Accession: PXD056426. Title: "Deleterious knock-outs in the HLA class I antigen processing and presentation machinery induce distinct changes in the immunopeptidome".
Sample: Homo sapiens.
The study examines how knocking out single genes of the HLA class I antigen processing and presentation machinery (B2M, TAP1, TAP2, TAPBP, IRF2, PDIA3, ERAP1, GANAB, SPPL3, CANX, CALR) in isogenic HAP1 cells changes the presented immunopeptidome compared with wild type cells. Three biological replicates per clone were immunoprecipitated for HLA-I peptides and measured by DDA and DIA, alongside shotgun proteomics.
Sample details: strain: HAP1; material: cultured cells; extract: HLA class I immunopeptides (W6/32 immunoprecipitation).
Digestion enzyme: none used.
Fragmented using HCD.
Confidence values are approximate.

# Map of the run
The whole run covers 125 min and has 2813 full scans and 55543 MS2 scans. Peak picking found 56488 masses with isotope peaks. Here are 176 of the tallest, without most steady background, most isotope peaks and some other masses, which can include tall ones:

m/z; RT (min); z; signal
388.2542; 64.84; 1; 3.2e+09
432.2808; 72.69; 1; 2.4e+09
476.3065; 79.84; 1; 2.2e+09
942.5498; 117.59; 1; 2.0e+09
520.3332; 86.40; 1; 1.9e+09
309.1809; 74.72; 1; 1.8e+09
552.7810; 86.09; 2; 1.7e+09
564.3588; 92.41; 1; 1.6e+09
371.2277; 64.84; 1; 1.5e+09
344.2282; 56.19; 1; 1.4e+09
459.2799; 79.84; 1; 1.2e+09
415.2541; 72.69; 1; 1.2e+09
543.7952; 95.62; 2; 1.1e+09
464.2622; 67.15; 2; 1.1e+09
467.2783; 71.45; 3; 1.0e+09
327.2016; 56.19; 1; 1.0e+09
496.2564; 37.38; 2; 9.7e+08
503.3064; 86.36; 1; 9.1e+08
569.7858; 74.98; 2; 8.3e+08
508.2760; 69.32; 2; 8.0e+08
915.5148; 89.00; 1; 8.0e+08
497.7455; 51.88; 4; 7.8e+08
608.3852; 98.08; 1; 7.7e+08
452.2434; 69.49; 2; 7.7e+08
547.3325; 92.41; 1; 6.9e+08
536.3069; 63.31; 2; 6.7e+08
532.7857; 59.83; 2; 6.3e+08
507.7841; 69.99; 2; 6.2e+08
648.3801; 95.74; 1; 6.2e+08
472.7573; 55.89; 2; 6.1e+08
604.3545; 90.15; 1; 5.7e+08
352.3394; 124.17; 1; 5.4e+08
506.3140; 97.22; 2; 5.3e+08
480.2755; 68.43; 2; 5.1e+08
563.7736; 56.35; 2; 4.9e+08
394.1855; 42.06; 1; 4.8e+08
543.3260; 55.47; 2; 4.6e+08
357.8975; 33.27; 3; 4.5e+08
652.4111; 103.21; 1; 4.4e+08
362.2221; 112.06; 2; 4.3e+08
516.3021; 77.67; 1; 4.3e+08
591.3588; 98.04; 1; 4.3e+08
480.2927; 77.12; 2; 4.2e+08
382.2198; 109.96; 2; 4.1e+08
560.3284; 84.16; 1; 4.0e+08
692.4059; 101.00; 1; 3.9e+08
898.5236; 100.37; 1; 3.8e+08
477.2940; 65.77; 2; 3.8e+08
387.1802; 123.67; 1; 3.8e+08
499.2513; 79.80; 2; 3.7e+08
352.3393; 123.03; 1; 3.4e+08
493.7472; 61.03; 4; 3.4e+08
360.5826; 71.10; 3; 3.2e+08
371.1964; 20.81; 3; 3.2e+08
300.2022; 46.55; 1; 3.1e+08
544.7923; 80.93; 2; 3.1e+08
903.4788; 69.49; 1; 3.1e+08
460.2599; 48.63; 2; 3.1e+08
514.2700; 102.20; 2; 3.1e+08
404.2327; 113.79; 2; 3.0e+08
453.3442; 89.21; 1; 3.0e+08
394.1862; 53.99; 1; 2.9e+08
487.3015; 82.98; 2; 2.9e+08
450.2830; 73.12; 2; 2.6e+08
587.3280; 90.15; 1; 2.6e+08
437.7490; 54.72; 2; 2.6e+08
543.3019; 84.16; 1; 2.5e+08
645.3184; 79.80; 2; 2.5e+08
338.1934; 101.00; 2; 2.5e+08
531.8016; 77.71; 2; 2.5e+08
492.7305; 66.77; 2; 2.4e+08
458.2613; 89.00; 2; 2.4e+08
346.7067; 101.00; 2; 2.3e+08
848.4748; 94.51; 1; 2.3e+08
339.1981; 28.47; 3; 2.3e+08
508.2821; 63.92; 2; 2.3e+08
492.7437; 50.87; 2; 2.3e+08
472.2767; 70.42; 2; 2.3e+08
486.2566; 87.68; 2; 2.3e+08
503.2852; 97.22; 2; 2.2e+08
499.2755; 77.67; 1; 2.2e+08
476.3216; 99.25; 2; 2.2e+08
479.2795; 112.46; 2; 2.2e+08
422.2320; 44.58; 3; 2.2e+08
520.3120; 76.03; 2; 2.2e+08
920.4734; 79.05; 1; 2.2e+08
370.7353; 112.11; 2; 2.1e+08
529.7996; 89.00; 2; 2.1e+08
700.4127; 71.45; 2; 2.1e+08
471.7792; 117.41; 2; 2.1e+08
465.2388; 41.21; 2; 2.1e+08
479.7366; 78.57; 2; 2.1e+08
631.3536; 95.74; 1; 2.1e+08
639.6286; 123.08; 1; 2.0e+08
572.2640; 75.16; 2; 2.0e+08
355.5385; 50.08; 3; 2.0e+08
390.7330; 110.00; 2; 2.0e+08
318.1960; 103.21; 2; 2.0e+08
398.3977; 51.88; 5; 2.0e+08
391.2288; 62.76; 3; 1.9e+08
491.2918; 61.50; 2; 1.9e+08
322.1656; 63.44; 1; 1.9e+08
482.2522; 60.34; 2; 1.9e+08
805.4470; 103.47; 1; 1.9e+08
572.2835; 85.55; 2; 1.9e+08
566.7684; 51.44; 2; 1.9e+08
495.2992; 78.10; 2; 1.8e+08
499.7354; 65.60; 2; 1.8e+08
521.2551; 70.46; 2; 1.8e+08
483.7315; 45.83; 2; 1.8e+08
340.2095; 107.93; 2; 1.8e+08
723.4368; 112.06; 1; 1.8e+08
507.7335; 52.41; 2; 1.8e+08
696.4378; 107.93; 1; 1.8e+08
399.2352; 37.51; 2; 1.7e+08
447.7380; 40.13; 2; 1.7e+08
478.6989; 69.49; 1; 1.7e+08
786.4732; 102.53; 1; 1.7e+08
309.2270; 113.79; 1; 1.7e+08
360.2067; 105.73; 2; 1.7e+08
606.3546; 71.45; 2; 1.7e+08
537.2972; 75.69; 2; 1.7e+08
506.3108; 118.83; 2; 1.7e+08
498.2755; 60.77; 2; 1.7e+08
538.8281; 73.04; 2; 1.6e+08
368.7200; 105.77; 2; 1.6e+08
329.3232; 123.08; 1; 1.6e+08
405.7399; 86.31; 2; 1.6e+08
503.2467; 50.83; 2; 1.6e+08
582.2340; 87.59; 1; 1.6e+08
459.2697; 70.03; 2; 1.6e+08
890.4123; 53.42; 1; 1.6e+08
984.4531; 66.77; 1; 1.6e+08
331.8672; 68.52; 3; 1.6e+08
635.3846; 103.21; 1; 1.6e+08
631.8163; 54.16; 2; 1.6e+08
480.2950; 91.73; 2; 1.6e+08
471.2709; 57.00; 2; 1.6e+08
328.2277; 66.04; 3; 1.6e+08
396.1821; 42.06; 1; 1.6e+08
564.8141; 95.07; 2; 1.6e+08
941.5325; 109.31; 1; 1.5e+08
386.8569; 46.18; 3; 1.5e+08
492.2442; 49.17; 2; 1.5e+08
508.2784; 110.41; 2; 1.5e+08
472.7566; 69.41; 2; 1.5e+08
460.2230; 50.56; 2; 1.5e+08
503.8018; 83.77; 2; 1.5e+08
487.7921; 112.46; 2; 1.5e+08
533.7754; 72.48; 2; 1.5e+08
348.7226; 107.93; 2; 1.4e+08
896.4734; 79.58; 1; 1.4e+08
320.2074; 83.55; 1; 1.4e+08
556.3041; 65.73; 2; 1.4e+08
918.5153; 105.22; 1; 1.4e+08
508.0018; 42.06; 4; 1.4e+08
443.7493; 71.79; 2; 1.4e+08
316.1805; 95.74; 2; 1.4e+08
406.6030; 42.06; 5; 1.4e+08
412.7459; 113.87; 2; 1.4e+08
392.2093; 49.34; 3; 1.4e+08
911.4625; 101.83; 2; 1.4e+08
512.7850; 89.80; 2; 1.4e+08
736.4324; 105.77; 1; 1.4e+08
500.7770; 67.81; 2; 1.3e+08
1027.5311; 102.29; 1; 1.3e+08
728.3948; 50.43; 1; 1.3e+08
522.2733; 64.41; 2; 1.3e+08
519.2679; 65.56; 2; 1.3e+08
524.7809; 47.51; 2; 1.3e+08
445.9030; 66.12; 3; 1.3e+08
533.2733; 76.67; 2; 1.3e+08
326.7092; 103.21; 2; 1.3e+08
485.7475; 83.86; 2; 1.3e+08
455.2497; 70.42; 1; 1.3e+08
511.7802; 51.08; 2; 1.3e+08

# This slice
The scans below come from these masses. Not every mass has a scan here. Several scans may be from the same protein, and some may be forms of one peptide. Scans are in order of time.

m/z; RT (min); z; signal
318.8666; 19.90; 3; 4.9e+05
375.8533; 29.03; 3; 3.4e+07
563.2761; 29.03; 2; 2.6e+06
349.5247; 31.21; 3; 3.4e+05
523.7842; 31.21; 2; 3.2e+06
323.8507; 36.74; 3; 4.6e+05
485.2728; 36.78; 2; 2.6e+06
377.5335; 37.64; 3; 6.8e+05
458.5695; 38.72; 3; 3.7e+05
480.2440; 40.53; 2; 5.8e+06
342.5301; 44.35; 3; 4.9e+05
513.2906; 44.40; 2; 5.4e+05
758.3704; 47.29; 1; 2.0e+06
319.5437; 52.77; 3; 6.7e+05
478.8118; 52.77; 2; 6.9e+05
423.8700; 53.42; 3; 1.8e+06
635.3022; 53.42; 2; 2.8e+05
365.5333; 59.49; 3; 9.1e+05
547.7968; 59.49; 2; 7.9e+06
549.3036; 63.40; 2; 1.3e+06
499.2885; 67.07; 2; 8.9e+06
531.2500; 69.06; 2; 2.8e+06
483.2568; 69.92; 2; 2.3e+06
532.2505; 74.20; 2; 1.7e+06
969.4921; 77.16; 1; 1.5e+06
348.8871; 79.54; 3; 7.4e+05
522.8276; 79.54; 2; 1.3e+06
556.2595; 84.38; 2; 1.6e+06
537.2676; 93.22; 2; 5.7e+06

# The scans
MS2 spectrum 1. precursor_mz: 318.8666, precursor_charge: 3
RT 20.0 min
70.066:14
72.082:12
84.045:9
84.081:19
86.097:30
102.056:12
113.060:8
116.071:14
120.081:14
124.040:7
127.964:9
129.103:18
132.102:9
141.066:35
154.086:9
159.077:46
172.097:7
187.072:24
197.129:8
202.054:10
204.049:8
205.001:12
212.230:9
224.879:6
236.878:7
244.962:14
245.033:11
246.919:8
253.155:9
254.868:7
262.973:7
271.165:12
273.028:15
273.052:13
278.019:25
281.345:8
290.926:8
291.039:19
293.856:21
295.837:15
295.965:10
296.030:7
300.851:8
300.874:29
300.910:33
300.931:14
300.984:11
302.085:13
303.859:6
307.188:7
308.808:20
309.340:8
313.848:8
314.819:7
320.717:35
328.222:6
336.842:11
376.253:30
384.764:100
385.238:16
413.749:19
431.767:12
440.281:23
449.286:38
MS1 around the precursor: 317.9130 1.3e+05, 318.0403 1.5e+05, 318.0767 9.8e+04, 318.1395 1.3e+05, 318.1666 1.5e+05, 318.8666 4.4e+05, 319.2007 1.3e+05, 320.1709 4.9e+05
Candidate: GEIRVRPK [0.85]
Annotation: 70.066 (P immonium); 72.082 (V immonium); 84.045 (E-H2O immonium); 84.081 (K-NH3 immonium); 86.097 (L/I immonium); 102.056 (E immonium); 129.103 (y1-H2O); 159.077 (a2); 187.072 (b2); 328.222 (y5²⁺); 376.253 (y6-NH3²⁺); 384.764 (y6²⁺); 440.281 (y7-H2O²⁺); 449.286 (y7²⁺)

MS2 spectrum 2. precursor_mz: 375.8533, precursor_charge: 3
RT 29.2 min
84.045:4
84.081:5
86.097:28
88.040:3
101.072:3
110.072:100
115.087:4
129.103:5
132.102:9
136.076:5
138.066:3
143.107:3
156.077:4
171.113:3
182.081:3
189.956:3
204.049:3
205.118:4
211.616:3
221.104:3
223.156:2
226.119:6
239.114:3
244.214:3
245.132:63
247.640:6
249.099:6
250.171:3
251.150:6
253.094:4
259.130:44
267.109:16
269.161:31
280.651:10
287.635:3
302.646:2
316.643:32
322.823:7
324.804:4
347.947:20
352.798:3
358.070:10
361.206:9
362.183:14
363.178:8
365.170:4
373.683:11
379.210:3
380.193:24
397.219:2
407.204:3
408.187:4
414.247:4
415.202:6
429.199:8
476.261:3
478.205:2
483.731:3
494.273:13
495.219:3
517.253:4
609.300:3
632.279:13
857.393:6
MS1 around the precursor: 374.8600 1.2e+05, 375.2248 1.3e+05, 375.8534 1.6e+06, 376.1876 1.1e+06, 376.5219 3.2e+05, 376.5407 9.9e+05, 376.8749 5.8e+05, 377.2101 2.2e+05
Candidate: HEIHDPQHL [0.99]
Annotation: 84.045 (E-H2O immonium); 86.097 (L/I immonium); 88.040 (D immonium); 101.072 (Q immonium); 110.072 (H immonium); 132.102 (y1); 226.119 (PQ internal); 239.114 (a2); 247.640 (y4²⁺); 249.099 (b2-H2O); 251.150 (y2-H2O); 253.094 (HD internal); 259.130 (b4²⁺); 267.109 (b2); 269.161 (y2); 316.643 (b5²⁺); 362.183 (b3-H2O); 363.178 (PQH internal); 365.170 (b6²⁺); 373.683 (y6²⁺); 379.210 (y3-H2O); 380.193 (b3); 397.219 (y3); 429.199 (b7²⁺); 476.261 (y4-H2O); 478.205 (HDPQ internal); 494.273 (y4); 495.219 (EIHD internal); 517.253 (b4); 609.300 (y5); 632.279 (b5); 857.393 (b7)

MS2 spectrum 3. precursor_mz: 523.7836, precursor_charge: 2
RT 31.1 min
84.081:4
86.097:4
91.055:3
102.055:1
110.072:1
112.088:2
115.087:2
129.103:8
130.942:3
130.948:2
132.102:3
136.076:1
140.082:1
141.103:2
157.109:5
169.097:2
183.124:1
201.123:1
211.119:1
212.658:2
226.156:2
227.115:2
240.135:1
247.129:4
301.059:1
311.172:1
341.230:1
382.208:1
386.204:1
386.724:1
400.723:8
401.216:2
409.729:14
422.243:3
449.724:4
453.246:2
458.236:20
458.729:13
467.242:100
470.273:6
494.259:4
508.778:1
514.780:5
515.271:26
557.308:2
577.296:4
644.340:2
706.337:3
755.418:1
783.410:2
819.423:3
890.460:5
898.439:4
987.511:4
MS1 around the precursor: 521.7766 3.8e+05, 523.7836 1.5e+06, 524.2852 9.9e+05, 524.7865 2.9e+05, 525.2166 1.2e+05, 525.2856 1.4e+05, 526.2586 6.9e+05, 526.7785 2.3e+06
Candidate: RAIESSRDL [0.99]
Annotation: 86.097 (L/I immonium); 102.055 (E immonium); 112.088 (R-NH3 immonium); 132.102 (y1); 211.119 (b2-NH3); 247.129 (y2); 341.230 (b3); 386.204 (y3-NH3); 400.723 (b7²⁺); 449.724 (b8-NH3²⁺); 453.246 (b4-NH3); 458.236 (b8²⁺); 470.273 (b4); 514.780 (parent-H2O²⁺); 515.271 (parent-NH3²⁺); 557.308 (b5); 577.296 (y5); 644.340 (b6); 706.337 (y6); 783.410 (b7-NH3); 819.423 (y7); 890.460 (y8); 898.439 (b8-NH3)

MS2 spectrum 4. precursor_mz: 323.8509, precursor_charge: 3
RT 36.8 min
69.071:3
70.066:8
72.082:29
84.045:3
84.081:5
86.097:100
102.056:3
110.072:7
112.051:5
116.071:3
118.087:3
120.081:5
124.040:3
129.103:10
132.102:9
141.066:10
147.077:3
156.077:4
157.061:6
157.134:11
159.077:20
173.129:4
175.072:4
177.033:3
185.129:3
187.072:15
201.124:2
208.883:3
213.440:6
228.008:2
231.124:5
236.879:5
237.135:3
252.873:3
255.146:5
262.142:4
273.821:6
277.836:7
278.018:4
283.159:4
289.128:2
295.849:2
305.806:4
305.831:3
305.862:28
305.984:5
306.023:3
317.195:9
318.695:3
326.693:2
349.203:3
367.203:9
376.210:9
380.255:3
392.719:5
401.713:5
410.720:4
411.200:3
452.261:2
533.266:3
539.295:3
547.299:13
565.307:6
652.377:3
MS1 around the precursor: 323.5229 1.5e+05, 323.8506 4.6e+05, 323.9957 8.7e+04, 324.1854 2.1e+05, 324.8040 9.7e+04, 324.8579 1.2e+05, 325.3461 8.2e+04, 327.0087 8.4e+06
Candidate: GEIKHVSSL [0.95]
Annotation: 72.082 (V immonium); 84.045 (E-H2O immonium); 84.081 (K-NH3 immonium); 86.097 (L/I immonium); 102.056 (E immonium); 110.072 (H immonium); 132.102 (y1); 147.077 (SS-CO internal); 157.061 (SS-H2O internal); 159.077 (a2); 175.072 (SS internal); 187.072 (b2); 201.124 (y2-H2O); 237.135 (HV internal); 283.159 (b5²⁺); 326.693 (y6-H2O²⁺); 367.203 (b7-H2O²⁺); 376.210 (b7²⁺); 410.720 (b8-H2O²⁺); 411.200 (HVSS internal); 452.261 (KHVS internal); 547.299 (b5-H2O); 565.307 (b5); 652.377 (y6-H2O)

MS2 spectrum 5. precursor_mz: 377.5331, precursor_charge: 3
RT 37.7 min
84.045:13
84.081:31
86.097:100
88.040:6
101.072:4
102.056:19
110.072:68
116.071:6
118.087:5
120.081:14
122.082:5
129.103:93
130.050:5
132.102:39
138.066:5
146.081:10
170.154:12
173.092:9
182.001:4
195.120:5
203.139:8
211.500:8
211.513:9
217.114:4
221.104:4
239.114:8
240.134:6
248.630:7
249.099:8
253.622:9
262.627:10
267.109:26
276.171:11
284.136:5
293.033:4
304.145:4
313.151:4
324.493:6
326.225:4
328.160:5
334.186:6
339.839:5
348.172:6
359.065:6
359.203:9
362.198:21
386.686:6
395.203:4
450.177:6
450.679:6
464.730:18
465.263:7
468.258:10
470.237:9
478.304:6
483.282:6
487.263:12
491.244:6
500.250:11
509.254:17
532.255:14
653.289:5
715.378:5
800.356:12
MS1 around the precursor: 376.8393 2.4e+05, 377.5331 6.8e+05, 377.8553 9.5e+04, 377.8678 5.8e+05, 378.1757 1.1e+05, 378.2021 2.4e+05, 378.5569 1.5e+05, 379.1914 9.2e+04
Candidate: HEKEEFKAL [0.99]
Annotation: 84.045 (E-H2O immonium); 84.081 (K-NH3 immonium); 86.097 (L/I immonium); 102.056 (E immonium); 110.072 (H immonium); 120.081 (F immonium); 132.102 (y1); 203.139 (y2); 239.114 (a2); 249.099 (b2-H2O); 253.622 (b4-H2O²⁺); 262.627 (b4²⁺); 267.109 (b2); 276.171 (FK internal); 395.203 (b3); 464.730 (b7²⁺); 478.304 (y4); 491.244 (b8-H2O²⁺); 500.250 (b8²⁺); 653.289 (b5); 800.356 (b6)

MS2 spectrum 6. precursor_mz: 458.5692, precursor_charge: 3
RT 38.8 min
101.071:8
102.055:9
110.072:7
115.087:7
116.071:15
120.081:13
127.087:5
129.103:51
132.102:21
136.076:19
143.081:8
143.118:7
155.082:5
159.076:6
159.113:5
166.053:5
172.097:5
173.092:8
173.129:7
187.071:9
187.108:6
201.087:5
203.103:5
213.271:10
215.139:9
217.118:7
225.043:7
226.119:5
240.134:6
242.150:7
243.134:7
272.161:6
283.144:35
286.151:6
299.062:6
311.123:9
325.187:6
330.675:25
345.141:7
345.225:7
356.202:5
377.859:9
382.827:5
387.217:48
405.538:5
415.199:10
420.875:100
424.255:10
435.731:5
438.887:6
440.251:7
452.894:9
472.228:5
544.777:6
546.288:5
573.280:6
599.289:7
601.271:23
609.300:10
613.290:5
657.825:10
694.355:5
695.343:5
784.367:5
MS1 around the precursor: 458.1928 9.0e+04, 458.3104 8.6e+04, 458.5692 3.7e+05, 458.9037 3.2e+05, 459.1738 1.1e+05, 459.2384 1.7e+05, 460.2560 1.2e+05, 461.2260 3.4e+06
Candidate: REWEAREREL [0.99]
Annotation: 102.055 (E immonium); 132.102 (y1); 243.134 (y2-H2O); 286.151 (b2); 387.217 (y6²⁺); 452.894 (parent-NH3³⁺); 472.228 (b3); 544.777 (y8²⁺); 546.288 (y4); 573.280 (a4); 601.271 (b4); 609.300 (y9²⁺); 613.290 (b9-NH3²⁺)

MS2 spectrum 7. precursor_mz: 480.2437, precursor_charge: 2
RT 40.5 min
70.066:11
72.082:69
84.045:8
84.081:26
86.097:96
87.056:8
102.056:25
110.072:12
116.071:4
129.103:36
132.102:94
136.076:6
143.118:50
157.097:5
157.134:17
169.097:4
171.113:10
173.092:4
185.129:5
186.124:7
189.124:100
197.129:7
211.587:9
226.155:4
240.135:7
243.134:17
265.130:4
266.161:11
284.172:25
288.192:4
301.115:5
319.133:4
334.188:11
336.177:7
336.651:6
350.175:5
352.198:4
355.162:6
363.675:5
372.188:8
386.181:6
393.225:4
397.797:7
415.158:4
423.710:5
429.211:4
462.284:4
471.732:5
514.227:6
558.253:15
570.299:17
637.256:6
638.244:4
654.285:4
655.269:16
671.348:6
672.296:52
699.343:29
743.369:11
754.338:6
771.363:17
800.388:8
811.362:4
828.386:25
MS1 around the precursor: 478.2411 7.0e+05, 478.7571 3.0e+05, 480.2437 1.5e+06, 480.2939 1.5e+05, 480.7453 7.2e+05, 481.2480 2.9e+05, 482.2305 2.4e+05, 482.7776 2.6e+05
Candidate: KENGENVGL [0.99]
Annotation: 72.082 (V immonium); 84.045 (E-H2O immonium); 84.081 (K-NH3 immonium); 86.097 (L/I immonium); 87.056 (N immonium); 102.056 (E immonium); 129.103 (VG-CO internal); 132.102 (y1); 157.097 (VG internal); 171.113 (y2-H2O); 189.124 (y2); 240.135 (b2-H2O); 288.192 (y3); 301.115 (ENG internal); 336.651 (b6²⁺); 355.162 (b3-NH3); 372.188 (b3); 415.158 (NGEN internal); 429.211 (b4); 471.732 (parent-NH3²⁺); 558.253 (b5); 654.285 (b6-H2O); 655.269 (b6-NH3); 672.296 (b6); 743.369 (a7); 754.338 (b7-NH3); 771.363 (b7); 800.388 (a8); 811.362 (b8-NH3); 828.386 (b8)

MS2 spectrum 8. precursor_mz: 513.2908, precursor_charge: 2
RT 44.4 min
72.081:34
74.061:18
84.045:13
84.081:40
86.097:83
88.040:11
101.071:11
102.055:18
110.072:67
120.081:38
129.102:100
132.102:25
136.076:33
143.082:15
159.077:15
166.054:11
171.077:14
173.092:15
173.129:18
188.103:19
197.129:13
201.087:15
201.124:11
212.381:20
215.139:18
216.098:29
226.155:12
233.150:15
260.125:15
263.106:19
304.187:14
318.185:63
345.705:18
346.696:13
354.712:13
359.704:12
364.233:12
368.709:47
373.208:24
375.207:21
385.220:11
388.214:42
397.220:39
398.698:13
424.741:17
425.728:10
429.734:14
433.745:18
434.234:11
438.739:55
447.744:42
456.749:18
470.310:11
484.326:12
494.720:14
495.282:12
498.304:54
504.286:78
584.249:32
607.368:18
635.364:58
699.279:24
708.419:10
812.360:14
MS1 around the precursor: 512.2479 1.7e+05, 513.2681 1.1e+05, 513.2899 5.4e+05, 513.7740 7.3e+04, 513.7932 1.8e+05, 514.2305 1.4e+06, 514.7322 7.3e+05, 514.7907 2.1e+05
Candidate: REVIHTGTL [0.98]
Annotation: 72.081 (V immonium); 74.061 (T immonium); 84.045 (E-H2O immonium); 86.097 (L/I immonium); 102.055 (E immonium); 110.072 (H immonium); 132.102 (y1); 159.077 (TG internal); 215.139 (y2-H2O); 233.150 (y2); 260.125 (TGT internal); 318.185 (b5²⁺); 359.704 (b6-H2O²⁺); 368.709 (b6²⁺); 373.208 (y4-H2O); 385.220 (b3); 388.214 (b7-H2O²⁺); 397.220 (b7²⁺); 438.739 (b8-H2O²⁺); 447.744 (b8²⁺); 470.310 (a4); 498.304 (b4); 504.286 (parent-H2O²⁺); 607.368 (a5); 635.364 (b5)

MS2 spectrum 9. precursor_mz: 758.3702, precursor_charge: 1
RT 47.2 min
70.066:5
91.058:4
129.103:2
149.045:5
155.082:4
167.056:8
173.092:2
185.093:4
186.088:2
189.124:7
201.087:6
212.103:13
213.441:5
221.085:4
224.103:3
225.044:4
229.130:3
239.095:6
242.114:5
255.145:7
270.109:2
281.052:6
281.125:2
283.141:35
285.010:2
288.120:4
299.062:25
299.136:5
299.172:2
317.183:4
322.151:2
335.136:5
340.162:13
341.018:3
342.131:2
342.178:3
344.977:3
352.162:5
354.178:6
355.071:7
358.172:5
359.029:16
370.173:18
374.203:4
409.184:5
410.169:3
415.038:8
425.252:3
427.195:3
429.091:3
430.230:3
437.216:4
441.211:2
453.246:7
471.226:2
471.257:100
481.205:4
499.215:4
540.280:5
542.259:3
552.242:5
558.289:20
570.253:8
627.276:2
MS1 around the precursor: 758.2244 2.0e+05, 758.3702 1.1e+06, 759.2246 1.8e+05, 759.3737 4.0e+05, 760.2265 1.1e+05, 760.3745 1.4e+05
Candidate: AESPGGAGL [0.99]
Annotation: 70.066 (P immonium); 173.092 (a2); 186.088 (GGA internal); 189.124 (y2); 201.087 (b2); 212.103 (PGG internal); 224.103 (SPG-H2O internal); 242.114 (SPG internal); 283.141 (PGGA internal); 288.120 (b3); 299.136 (SPGG internal); 299.172 (y4-H2O); 317.183 (y4); 340.162 (PGGAG internal); 374.203 (y5); 471.257 (y6); 481.205 (b6-H2O); 499.215 (b6); 540.280 (y7-H2O); 542.259 (a7); 552.242 (b7-H2O); 558.289 (y7); 570.253 (b7); 627.276 (b8)

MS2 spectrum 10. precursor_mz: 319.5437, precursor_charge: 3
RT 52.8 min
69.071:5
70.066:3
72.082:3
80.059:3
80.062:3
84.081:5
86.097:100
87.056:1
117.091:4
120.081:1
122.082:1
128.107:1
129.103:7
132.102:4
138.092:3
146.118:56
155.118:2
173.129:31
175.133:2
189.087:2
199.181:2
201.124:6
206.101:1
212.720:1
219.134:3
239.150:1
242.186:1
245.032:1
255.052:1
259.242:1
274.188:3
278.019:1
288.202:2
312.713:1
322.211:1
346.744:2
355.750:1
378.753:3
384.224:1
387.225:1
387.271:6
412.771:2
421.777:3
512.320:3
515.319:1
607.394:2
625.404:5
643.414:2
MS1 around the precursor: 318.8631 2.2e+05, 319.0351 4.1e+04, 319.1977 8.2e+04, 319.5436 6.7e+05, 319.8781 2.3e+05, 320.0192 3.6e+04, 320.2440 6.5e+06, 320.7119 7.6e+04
Candidate: SLLKKPASI [0.99]
Annotation: 70.066 (P immonium); 84.081 (K-NH3 immonium); 86.097 (L/I immonium); 132.102 (y1); 173.129 (a2); 201.124 (b2); 219.134 (y2); 242.186 (LK internal); 322.211 (y6²⁺); 378.753 (y7²⁺); 384.224 (KPAS internal); 387.225 (y4); 515.319 (y5); 625.404 (y6-H2O); 643.414 (y6)

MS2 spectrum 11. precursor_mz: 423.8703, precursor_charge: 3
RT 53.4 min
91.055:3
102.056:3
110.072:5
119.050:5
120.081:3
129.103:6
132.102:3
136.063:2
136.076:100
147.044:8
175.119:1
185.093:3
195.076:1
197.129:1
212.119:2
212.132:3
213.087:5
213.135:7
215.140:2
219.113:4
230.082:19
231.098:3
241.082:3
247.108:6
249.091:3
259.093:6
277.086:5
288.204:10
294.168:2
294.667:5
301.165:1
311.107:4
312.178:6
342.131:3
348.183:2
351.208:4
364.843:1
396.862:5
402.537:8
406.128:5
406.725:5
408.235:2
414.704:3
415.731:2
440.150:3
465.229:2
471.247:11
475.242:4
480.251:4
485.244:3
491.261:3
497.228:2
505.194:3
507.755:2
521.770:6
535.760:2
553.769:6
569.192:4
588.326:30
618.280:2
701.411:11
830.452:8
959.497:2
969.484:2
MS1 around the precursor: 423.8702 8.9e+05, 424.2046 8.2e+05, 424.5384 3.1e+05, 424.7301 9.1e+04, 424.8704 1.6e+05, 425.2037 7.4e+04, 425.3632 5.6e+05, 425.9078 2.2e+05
Candidate: YM(ox)EEIYHRI [0.99]
Annotation: 102.056 (E immonium); 110.072 (H immonium); 132.102 (y1); 136.076 (Y immonium); 213.135 (y3²⁺); 231.098 (EE-CO internal); 241.082 (EE-H2O internal); 247.108 (b2-CH4SO); 249.091 (M(ox)E-CO internal); 259.093 (EE internal); 277.086 (M(ox)E internal); 288.204 (y2); 294.168 (HR internal); 294.667 (y4²⁺); 311.107 (b2); 351.208 (y5²⁺); 402.537 (parent-CH4SO³⁺); 406.128 (M(ox)EE internal); 406.725 (y6-H2O²⁺); 408.235 (y3-NH3); 415.731 (y6²⁺); 440.150 (b3); 471.247 (y7-H2O²⁺); 480.251 (y7²⁺); 505.194 (b4-CH4SO); 521.770 (y8-CH4SO²⁺); 553.769 (y8²⁺); 569.192 (b4); 588.326 (y4); 618.280 (b5-CH4SO); 701.411 (y5); 830.452 (y6); 959.497 (y7)

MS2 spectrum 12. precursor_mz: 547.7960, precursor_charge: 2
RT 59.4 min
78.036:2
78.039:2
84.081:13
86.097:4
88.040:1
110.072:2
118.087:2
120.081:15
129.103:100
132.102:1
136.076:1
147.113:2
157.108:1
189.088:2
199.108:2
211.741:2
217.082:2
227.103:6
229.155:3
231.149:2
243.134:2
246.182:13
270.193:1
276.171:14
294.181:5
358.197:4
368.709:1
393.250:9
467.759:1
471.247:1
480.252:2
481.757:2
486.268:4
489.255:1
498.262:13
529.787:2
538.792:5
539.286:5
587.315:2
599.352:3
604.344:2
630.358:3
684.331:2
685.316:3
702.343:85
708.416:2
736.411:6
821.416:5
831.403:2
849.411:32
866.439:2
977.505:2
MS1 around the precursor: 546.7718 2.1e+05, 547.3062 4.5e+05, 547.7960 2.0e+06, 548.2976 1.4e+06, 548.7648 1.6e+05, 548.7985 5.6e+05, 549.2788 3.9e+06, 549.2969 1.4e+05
Candidate: RLSETDFKV [0.99]
Annotation: 84.081 (K-NH3 immonium); 86.097 (L/I immonium); 88.040 (D immonium); 118.087 (y1); 120.081 (F immonium); 189.088 (SE-CO internal); 217.082 (SE internal); 229.155 (y2-NH3); 246.182 (y2); 270.193 (b2); 276.171 (FK internal); 393.250 (y3); 480.252 (b8-H2O²⁺); 486.268 (b4); 489.255 (b8²⁺); 538.792 (parent-H2O²⁺); 539.286 (parent-NH3²⁺); 587.315 (b5); 684.331 (b6-H2O); 685.316 (b6-NH3); 702.343 (b6); 821.416 (a7); 831.403 (b7-H2O); 849.411 (b7); 977.505 (b8)

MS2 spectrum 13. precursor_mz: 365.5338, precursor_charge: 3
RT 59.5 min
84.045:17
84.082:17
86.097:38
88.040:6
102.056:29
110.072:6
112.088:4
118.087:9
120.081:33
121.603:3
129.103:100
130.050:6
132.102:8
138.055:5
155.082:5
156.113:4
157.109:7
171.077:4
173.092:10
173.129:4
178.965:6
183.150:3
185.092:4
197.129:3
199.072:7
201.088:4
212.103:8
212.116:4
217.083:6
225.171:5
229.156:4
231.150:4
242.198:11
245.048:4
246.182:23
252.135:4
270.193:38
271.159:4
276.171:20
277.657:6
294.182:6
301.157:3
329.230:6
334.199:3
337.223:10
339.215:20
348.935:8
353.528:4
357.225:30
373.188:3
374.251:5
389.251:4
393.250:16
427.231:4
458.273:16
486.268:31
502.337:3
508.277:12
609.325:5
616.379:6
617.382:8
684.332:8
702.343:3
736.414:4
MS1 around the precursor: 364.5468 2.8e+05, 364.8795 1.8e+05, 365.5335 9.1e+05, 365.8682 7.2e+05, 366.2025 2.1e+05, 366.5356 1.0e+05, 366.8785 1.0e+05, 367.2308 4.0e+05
Same neutral mass as scan 12, in a different charge state and at about the same time. Recurring here: scan 12's b2, b4, b6, y1, y2 and y3.
Candidate: RLSETDFKV [0.99]
Annotation: 84.045 (E-H2O immonium); 84.082 (K-NH3 immonium); 86.097 (L/I immonium); 88.040 (D immonium); 102.056 (E immonium); 112.088 (R-NH3 immonium); 118.087 (y1); 120.081 (F immonium); 197.129 (y3²⁺); 199.072 (SE-H2O internal); 217.083 (SE internal); 229.156 (y2-NH3); 242.198 (a2); 246.182 (y2); 270.193 (b2); 276.171 (FK internal); 329.230 (a3); 339.215 (b3-H2O); 357.225 (b3); 393.250 (y3); 458.273 (a4); 486.268 (b4); 508.277 (y4); 609.325 (y5); 684.332 (b6-H2O); 702.343 (b6)

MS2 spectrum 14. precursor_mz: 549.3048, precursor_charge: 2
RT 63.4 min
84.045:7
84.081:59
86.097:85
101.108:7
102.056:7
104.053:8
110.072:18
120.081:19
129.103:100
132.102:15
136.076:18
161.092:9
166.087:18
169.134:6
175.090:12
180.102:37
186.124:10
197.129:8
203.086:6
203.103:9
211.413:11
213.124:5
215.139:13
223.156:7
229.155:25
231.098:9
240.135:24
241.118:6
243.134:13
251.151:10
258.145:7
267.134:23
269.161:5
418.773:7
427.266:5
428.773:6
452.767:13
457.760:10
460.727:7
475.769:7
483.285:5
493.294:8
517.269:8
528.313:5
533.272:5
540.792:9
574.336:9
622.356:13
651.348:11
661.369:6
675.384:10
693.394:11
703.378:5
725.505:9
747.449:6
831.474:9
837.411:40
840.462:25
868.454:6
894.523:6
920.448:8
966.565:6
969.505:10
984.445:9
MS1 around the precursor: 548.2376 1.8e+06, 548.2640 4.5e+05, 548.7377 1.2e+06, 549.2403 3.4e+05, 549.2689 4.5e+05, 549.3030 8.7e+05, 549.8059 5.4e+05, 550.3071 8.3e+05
Candidate: KEFAGKGLTF [0.99]
Annotation: 84.045 (E-H2O immonium); 84.081 (K-NH3 immonium); 86.097 (L/I immonium); 101.108 (a1); 102.056 (E immonium); 120.081 (F immonium); 166.087 (y1); 240.135 (b2-H2O); 241.118 (b2-NH3); 258.145 (b2); 267.134 (y2); 457.760 (b9-H2O²⁺); 533.272 (b5); 540.792 (parent-NH3²⁺); 622.356 (y6); 661.369 (b6); 675.384 (y7-H2O); 693.394 (y7); 831.474 (b8); 840.462 (y8); 969.505 (y9)

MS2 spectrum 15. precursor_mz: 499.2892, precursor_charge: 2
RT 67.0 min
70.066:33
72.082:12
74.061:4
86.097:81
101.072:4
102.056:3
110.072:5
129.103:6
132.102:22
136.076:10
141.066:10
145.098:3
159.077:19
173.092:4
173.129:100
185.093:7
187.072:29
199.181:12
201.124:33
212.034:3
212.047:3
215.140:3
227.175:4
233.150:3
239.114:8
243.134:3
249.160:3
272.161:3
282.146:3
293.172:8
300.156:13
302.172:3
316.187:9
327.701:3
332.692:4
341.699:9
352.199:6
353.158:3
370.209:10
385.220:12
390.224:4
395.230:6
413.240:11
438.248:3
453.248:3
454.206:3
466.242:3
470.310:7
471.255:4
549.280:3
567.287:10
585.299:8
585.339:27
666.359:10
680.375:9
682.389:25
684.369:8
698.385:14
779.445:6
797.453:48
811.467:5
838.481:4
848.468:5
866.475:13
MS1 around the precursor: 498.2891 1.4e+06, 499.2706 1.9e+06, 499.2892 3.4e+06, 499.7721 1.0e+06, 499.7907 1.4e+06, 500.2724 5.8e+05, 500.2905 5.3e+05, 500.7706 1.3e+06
Candidate: TVIRDPPSI [0.99]
Annotation: 70.066 (P immonium); 72.082 (V immonium); 74.061 (a1); 86.097 (L/I immonium); 132.102 (y1); 173.129 (a2); 185.093 (PS internal); 201.124 (b2); 282.146 (PPS internal); 293.172 (b5²⁺); 316.187 (y3); 332.692 (b6-H2O²⁺); 341.699 (b6²⁺); 385.220 (IRD internal); 390.224 (b7²⁺); 395.230 (y4-H2O); 413.240 (y4); 466.242 (RDPP internal); 470.310 (b4); 585.339 (b5); 666.359 (y6-H2O); 682.389 (b6); 684.369 (y6); 779.445 (b7); 797.453 (y7); 838.481 (a8); 848.468 (b8-H2O); 866.475 (b8)

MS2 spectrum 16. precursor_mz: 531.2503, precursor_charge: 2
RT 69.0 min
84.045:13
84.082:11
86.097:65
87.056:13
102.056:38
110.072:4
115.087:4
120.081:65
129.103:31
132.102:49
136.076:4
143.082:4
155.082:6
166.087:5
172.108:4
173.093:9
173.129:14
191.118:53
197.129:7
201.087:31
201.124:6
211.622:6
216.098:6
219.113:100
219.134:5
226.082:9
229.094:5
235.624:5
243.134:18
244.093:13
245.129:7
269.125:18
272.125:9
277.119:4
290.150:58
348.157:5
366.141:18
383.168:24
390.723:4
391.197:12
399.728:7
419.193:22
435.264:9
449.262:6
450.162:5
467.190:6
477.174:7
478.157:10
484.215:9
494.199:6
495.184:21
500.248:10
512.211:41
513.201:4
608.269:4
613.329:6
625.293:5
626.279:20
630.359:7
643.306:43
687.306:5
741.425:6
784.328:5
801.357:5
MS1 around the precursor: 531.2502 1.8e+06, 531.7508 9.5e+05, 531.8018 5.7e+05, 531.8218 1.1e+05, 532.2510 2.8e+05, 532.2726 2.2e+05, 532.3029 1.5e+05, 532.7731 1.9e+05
Candidate: FAAEPGNNEL [0.99]
Annotation: 84.045 (E-H2O immonium); 86.097 (L/I immonium); 87.056 (N immonium); 102.056 (E immonium); 115.087 (AA-CO internal); 120.081 (F immonium); 132.102 (y1); 143.082 (AA internal); 155.082 (PG internal); 173.093 (AE-CO internal); 191.118 (a2); 201.087 (AE internal); 216.098 (NE-CO internal); 219.113 (b2); 226.082 (NE-H2O internal); 229.094 (NN internal); 243.134 (y2-H2O); 244.093 (NE internal); 269.125 (PGN internal); 272.125 (AAE internal); 290.150 (b3); 383.168 (PGNN internal); 391.197 (a4); 419.193 (b4); 512.211 (PGNNE internal); 625.293 (y6-H2O); 626.279 (y6-NH3); 643.306 (y6); 687.306 (b7); 784.328 (b8-NH3); 801.357 (b8)

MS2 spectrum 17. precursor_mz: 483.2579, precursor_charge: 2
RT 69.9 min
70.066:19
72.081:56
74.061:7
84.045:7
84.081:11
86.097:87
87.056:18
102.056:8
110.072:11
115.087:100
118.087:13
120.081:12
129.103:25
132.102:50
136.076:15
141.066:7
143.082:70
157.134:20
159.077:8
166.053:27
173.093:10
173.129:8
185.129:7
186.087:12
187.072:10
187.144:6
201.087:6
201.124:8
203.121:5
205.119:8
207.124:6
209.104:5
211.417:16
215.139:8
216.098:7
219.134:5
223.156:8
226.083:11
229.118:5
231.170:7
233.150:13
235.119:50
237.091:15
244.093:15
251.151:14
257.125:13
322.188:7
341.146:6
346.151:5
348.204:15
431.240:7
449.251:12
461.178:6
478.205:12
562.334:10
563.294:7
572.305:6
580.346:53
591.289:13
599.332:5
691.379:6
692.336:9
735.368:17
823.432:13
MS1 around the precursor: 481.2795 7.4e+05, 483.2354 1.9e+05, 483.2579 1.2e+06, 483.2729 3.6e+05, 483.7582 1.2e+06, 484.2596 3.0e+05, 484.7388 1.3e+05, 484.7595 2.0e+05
Candidate: AANEPHLTL [0.99]
Annotation: 70.066 (P immonium); 74.061 (T immonium); 84.045 (E-H2O immonium); 86.097 (L/I immonium); 87.056 (N immonium); 102.056 (E immonium); 110.072 (H immonium); 115.087 (a2); 132.102 (y1); 143.082 (b2); 186.087 (AN internal); 207.124 (PH-CO internal); 215.139 (y2-H2O); 216.098 (NE-CO internal); 223.156 (HL-CO internal); 226.083 (NE-H2O internal); 233.150 (y2); 235.119 (PH internal); 244.093 (NE internal); 251.151 (HL internal); 257.125 (b3); 341.146 (NEP internal); 348.204 (PHL internal); 449.251 (PHLT internal); 478.205 (NEPH internal); 562.334 (y5-H2O); 580.346 (y5); 691.379 (y6-H2O); 823.432 (y7)

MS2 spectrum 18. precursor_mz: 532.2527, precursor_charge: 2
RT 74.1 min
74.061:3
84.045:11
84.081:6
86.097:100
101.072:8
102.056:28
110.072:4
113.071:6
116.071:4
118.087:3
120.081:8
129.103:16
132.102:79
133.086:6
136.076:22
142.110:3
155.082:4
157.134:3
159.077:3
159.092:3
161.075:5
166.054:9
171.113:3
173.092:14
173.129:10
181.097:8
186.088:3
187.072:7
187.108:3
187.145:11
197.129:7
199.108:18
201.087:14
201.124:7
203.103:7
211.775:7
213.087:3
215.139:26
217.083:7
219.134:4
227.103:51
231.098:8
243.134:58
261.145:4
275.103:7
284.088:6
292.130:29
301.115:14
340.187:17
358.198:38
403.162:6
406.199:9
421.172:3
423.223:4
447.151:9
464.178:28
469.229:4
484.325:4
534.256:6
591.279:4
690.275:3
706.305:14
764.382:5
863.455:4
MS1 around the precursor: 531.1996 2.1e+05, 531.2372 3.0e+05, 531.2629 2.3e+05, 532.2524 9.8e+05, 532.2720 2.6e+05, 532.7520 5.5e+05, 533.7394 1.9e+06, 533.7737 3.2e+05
Candidate: IEYQGDPEL [0.99]
Annotation: 84.045 (E-H2O immonium); 86.097 (L/I immonium); 101.072 (Q immonium); 102.056 (E immonium); 132.102 (y1); 136.076 (Y immonium); 186.088 (QG internal); 199.108 (PE-CO internal); 213.087 (DP internal); 215.139 (a2); 227.103 (PE internal); 243.134 (b2); 261.145 (y2); 292.130 (YQ internal); 301.115 (QGD internal); 340.187 (y3-H2O); 358.198 (y3); 403.162 (EYQ-H2O internal); 406.199 (b3); 421.172 (EYQ internal); 464.178 (YQGD internal); 534.256 (b4); 591.279 (b5); 706.305 (b6)

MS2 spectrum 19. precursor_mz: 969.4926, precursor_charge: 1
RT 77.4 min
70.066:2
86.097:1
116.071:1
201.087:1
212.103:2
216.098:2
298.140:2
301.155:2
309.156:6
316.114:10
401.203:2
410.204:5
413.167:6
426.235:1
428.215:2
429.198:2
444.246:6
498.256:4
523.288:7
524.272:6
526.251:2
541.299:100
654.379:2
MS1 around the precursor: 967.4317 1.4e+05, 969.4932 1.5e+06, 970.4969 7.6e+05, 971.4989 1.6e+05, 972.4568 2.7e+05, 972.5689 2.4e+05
Candidate: AEDLPPNTL [0.99]
Annotation: 70.066 (P immonium); 86.097 (L/I immonium); 201.087 (b2); 212.103 (PN internal); 216.098 (NT internal); 309.156 (PPN internal); 316.114 (b3); 401.203 (a4); 410.204 (PPNT internal); 426.235 (y4-H2O); 429.198 (b4); 444.246 (y4); 498.256 (a5); 523.288 (y5-H2O); 524.272 (y5-NH3); 526.251 (b5); 541.299 (y5); 654.379 (y6)

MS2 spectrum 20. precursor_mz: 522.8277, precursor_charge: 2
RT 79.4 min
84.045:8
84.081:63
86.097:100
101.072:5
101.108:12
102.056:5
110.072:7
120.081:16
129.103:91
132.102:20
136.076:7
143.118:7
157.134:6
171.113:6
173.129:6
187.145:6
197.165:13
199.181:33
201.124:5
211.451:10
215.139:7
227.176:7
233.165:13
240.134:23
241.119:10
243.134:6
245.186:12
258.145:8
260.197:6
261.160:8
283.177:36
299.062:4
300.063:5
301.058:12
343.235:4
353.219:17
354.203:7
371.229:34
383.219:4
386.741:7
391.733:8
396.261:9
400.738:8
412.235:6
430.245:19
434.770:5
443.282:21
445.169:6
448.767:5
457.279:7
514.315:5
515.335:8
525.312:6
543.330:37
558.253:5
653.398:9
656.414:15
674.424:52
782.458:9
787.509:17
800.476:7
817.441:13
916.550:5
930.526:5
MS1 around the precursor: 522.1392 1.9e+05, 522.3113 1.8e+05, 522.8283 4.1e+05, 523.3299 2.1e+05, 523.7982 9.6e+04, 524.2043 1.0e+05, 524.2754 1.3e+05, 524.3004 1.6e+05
Candidate: KELPGKFLL [0.99]
Annotation: 84.045 (E-H2O immonium); 84.081 (K-NH3 immonium); 86.097 (L/I immonium); 101.108 (a1); 102.056 (E immonium); 120.081 (F immonium); 132.102 (y1); 215.139 (EL-CO internal); 227.176 (y2-H2O); 233.165 (FL-CO internal); 240.134 (b2-H2O); 241.119 (b2-NH3); 243.134 (EL internal); 245.186 (y2); 258.145 (b2); 261.160 (FL internal); 283.177 (PGK internal); 343.235 (a3); 353.219 (b3-H2O); 354.203 (b3-NH3); 371.229 (b3); 391.733 (b7-H2O²⁺); 396.261 (LPGK internal); 400.738 (b7²⁺); 430.245 (PGKF internal); 448.767 (b8-NH3²⁺); 457.279 (b8²⁺); 514.315 (parent-NH3²⁺); 543.330 (PGKFL internal); 653.398 (b6); 674.424 (y6); 782.458 (b7-H2O); 787.509 (y7); 800.476 (b7); 916.550 (y8)

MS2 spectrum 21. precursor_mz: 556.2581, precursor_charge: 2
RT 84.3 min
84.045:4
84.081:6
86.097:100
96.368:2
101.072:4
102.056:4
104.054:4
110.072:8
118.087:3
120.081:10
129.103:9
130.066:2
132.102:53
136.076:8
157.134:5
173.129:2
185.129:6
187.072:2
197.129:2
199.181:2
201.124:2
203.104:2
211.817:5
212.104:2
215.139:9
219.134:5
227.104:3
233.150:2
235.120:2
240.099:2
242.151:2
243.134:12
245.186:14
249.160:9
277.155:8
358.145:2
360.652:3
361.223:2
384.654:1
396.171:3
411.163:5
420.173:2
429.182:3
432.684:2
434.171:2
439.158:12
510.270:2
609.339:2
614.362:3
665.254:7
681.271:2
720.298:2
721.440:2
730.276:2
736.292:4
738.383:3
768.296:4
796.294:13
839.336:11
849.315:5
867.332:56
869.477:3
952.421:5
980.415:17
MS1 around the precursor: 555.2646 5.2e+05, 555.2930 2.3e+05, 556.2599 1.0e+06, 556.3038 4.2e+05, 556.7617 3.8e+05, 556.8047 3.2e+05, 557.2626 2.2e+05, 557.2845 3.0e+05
Candidate: GEDHPEMALL [0.99]
Annotation: 84.045 (E-H2O immonium); 86.097 (L/I immonium); 102.056 (E immonium); 104.054 (M immonium); 110.072 (H immonium); 132.102 (y1); 157.134 (AL-CO internal); 185.129 (AL internal); 187.072 (b2); 227.104 (PE internal); 235.120 (HP internal); 245.186 (y2); 358.145 (PEM internal); 411.163 (a4); 429.182 (PEMA internal); 434.171 (b8²⁺); 439.158 (b4); 665.254 (b6); 768.296 (a7); 796.294 (b7); 839.336 (a8); 849.315 (b8-H2O); 867.332 (b8); 952.421 (a9); 980.415 (b9)

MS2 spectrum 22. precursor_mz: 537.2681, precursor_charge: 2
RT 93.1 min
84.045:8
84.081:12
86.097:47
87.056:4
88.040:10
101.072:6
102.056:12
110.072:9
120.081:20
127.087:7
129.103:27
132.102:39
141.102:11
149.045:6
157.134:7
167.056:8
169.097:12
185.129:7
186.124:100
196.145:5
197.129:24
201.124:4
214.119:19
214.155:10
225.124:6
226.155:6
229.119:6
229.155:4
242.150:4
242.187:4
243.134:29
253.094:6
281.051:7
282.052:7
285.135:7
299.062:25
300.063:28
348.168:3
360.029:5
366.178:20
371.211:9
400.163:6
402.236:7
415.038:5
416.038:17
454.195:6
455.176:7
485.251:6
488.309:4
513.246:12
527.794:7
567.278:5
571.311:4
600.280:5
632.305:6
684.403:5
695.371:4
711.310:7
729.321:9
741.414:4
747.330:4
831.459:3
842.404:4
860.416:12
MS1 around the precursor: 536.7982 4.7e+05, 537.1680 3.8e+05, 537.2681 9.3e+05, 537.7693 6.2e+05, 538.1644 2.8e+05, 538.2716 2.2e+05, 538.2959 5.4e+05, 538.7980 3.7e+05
Candidate: NVLDHFSEL [0.99]
Annotation: 84.045 (E-H2O immonium); 86.097 (L/I immonium); 87.056 (a1); 88.040 (D immonium); 102.056 (E immonium); 110.072 (H immonium); 120.081 (F immonium); 132.102 (y1); 186.124 (a2); 201.124 (LD-CO internal); 214.119 (b2); 229.119 (LD internal); 243.134 (y2-H2O); 253.094 (DH internal); 285.135 (HF internal); 366.178 (LDH internal); 400.163 (DHF internal); 513.246 (LDHF internal); 632.305 (y5); 729.321 (y6-H2O); 747.330 (y6); 842.404 (y7-H2O); 860.416 (y7)

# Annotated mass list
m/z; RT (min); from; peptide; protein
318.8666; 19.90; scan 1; GEIRVRPK; SUPT6H
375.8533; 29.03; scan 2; HEIHDPQHL; ZNF644
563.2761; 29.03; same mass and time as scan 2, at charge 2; HEIHDPQHL; ZNF644
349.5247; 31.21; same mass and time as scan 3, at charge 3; RAIESSRDL; LACTB
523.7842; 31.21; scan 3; RAIESSRDL; LACTB
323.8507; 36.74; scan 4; GEIKHVSSL; SPECC1
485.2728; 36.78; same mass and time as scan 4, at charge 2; GEIKHVSSL; SPECC1
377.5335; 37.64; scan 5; HEKEEFKAL; NF1
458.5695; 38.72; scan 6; REWEAREREL; AKAP13
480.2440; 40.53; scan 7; KENGENVGL; SASS6
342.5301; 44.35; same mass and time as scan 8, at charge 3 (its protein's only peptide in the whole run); REVIHTGTL; ZNF808 (or a close relative) (rests on one peptide)
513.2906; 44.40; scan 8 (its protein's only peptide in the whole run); REVIHTGTL; ZNF808 (or a close relative) (rests on one peptide)
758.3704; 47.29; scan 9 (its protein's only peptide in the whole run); AESPGGAGL; INAFM1 (rests on one peptide)
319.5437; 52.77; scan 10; SLLKKPASI; ZNF644
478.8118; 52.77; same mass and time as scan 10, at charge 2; SLLKKPASI; ZNF644
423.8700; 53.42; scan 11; YM(ox)EEIYHRI; FDFT1
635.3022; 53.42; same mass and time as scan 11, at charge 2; YM(ox)EEIYHRI; FDFT1
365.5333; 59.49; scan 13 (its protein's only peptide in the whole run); RLSETDFKV; WTAP (rests on one peptide)
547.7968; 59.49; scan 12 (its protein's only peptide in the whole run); RLSETDFKV; WTAP (rests on one peptide)
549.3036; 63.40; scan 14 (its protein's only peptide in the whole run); KEFAGKGLTF; PMM2 (rests on one peptide)
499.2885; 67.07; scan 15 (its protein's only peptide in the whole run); TVIRDPPSI; CHAF1B (rests on one peptide)
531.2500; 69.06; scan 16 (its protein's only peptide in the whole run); FAAEPGNNEL; SNX9 (rests on one peptide)
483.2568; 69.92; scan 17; AANEPHLTL; NF1
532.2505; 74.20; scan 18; IEYQGDPEL; SMPD4
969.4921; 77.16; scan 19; AEDLPPNTL; SBNO1
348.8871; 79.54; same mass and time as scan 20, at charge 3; KELPGKFLL; SUPT6H
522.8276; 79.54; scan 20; KELPGKFLL; SUPT6H
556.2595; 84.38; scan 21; GEDHPEMALL; CLUH
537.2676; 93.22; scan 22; NVLDHFSEL; CLUH

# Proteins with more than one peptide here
- Scans 1 and 20: 2 peptides of Transcription elongation factor SPT6 (SUPT6H, Q7KZ85). These scans cover residues 249-256 and 1466-1474 of its 1726 residues.
- Scans 2 and 10: 2 peptides of Zinc finger protein 644 (ZNF644, Q9H582). These scans cover residues 931-939 and 1305-1313 of its 1327 residues.
- Scans 5 and 17: 2 peptides of Neurofibromin (NF1, P21359). These scans cover residues 1579-1587 and 1916-1924 of its 2839 residues.
- Scans 21 and 22: 2 peptides of Clustered mitochondria protein homolog (CLUH, O75153). These scans cover residues 96-104 and 1097-1106 of its 1309 residues.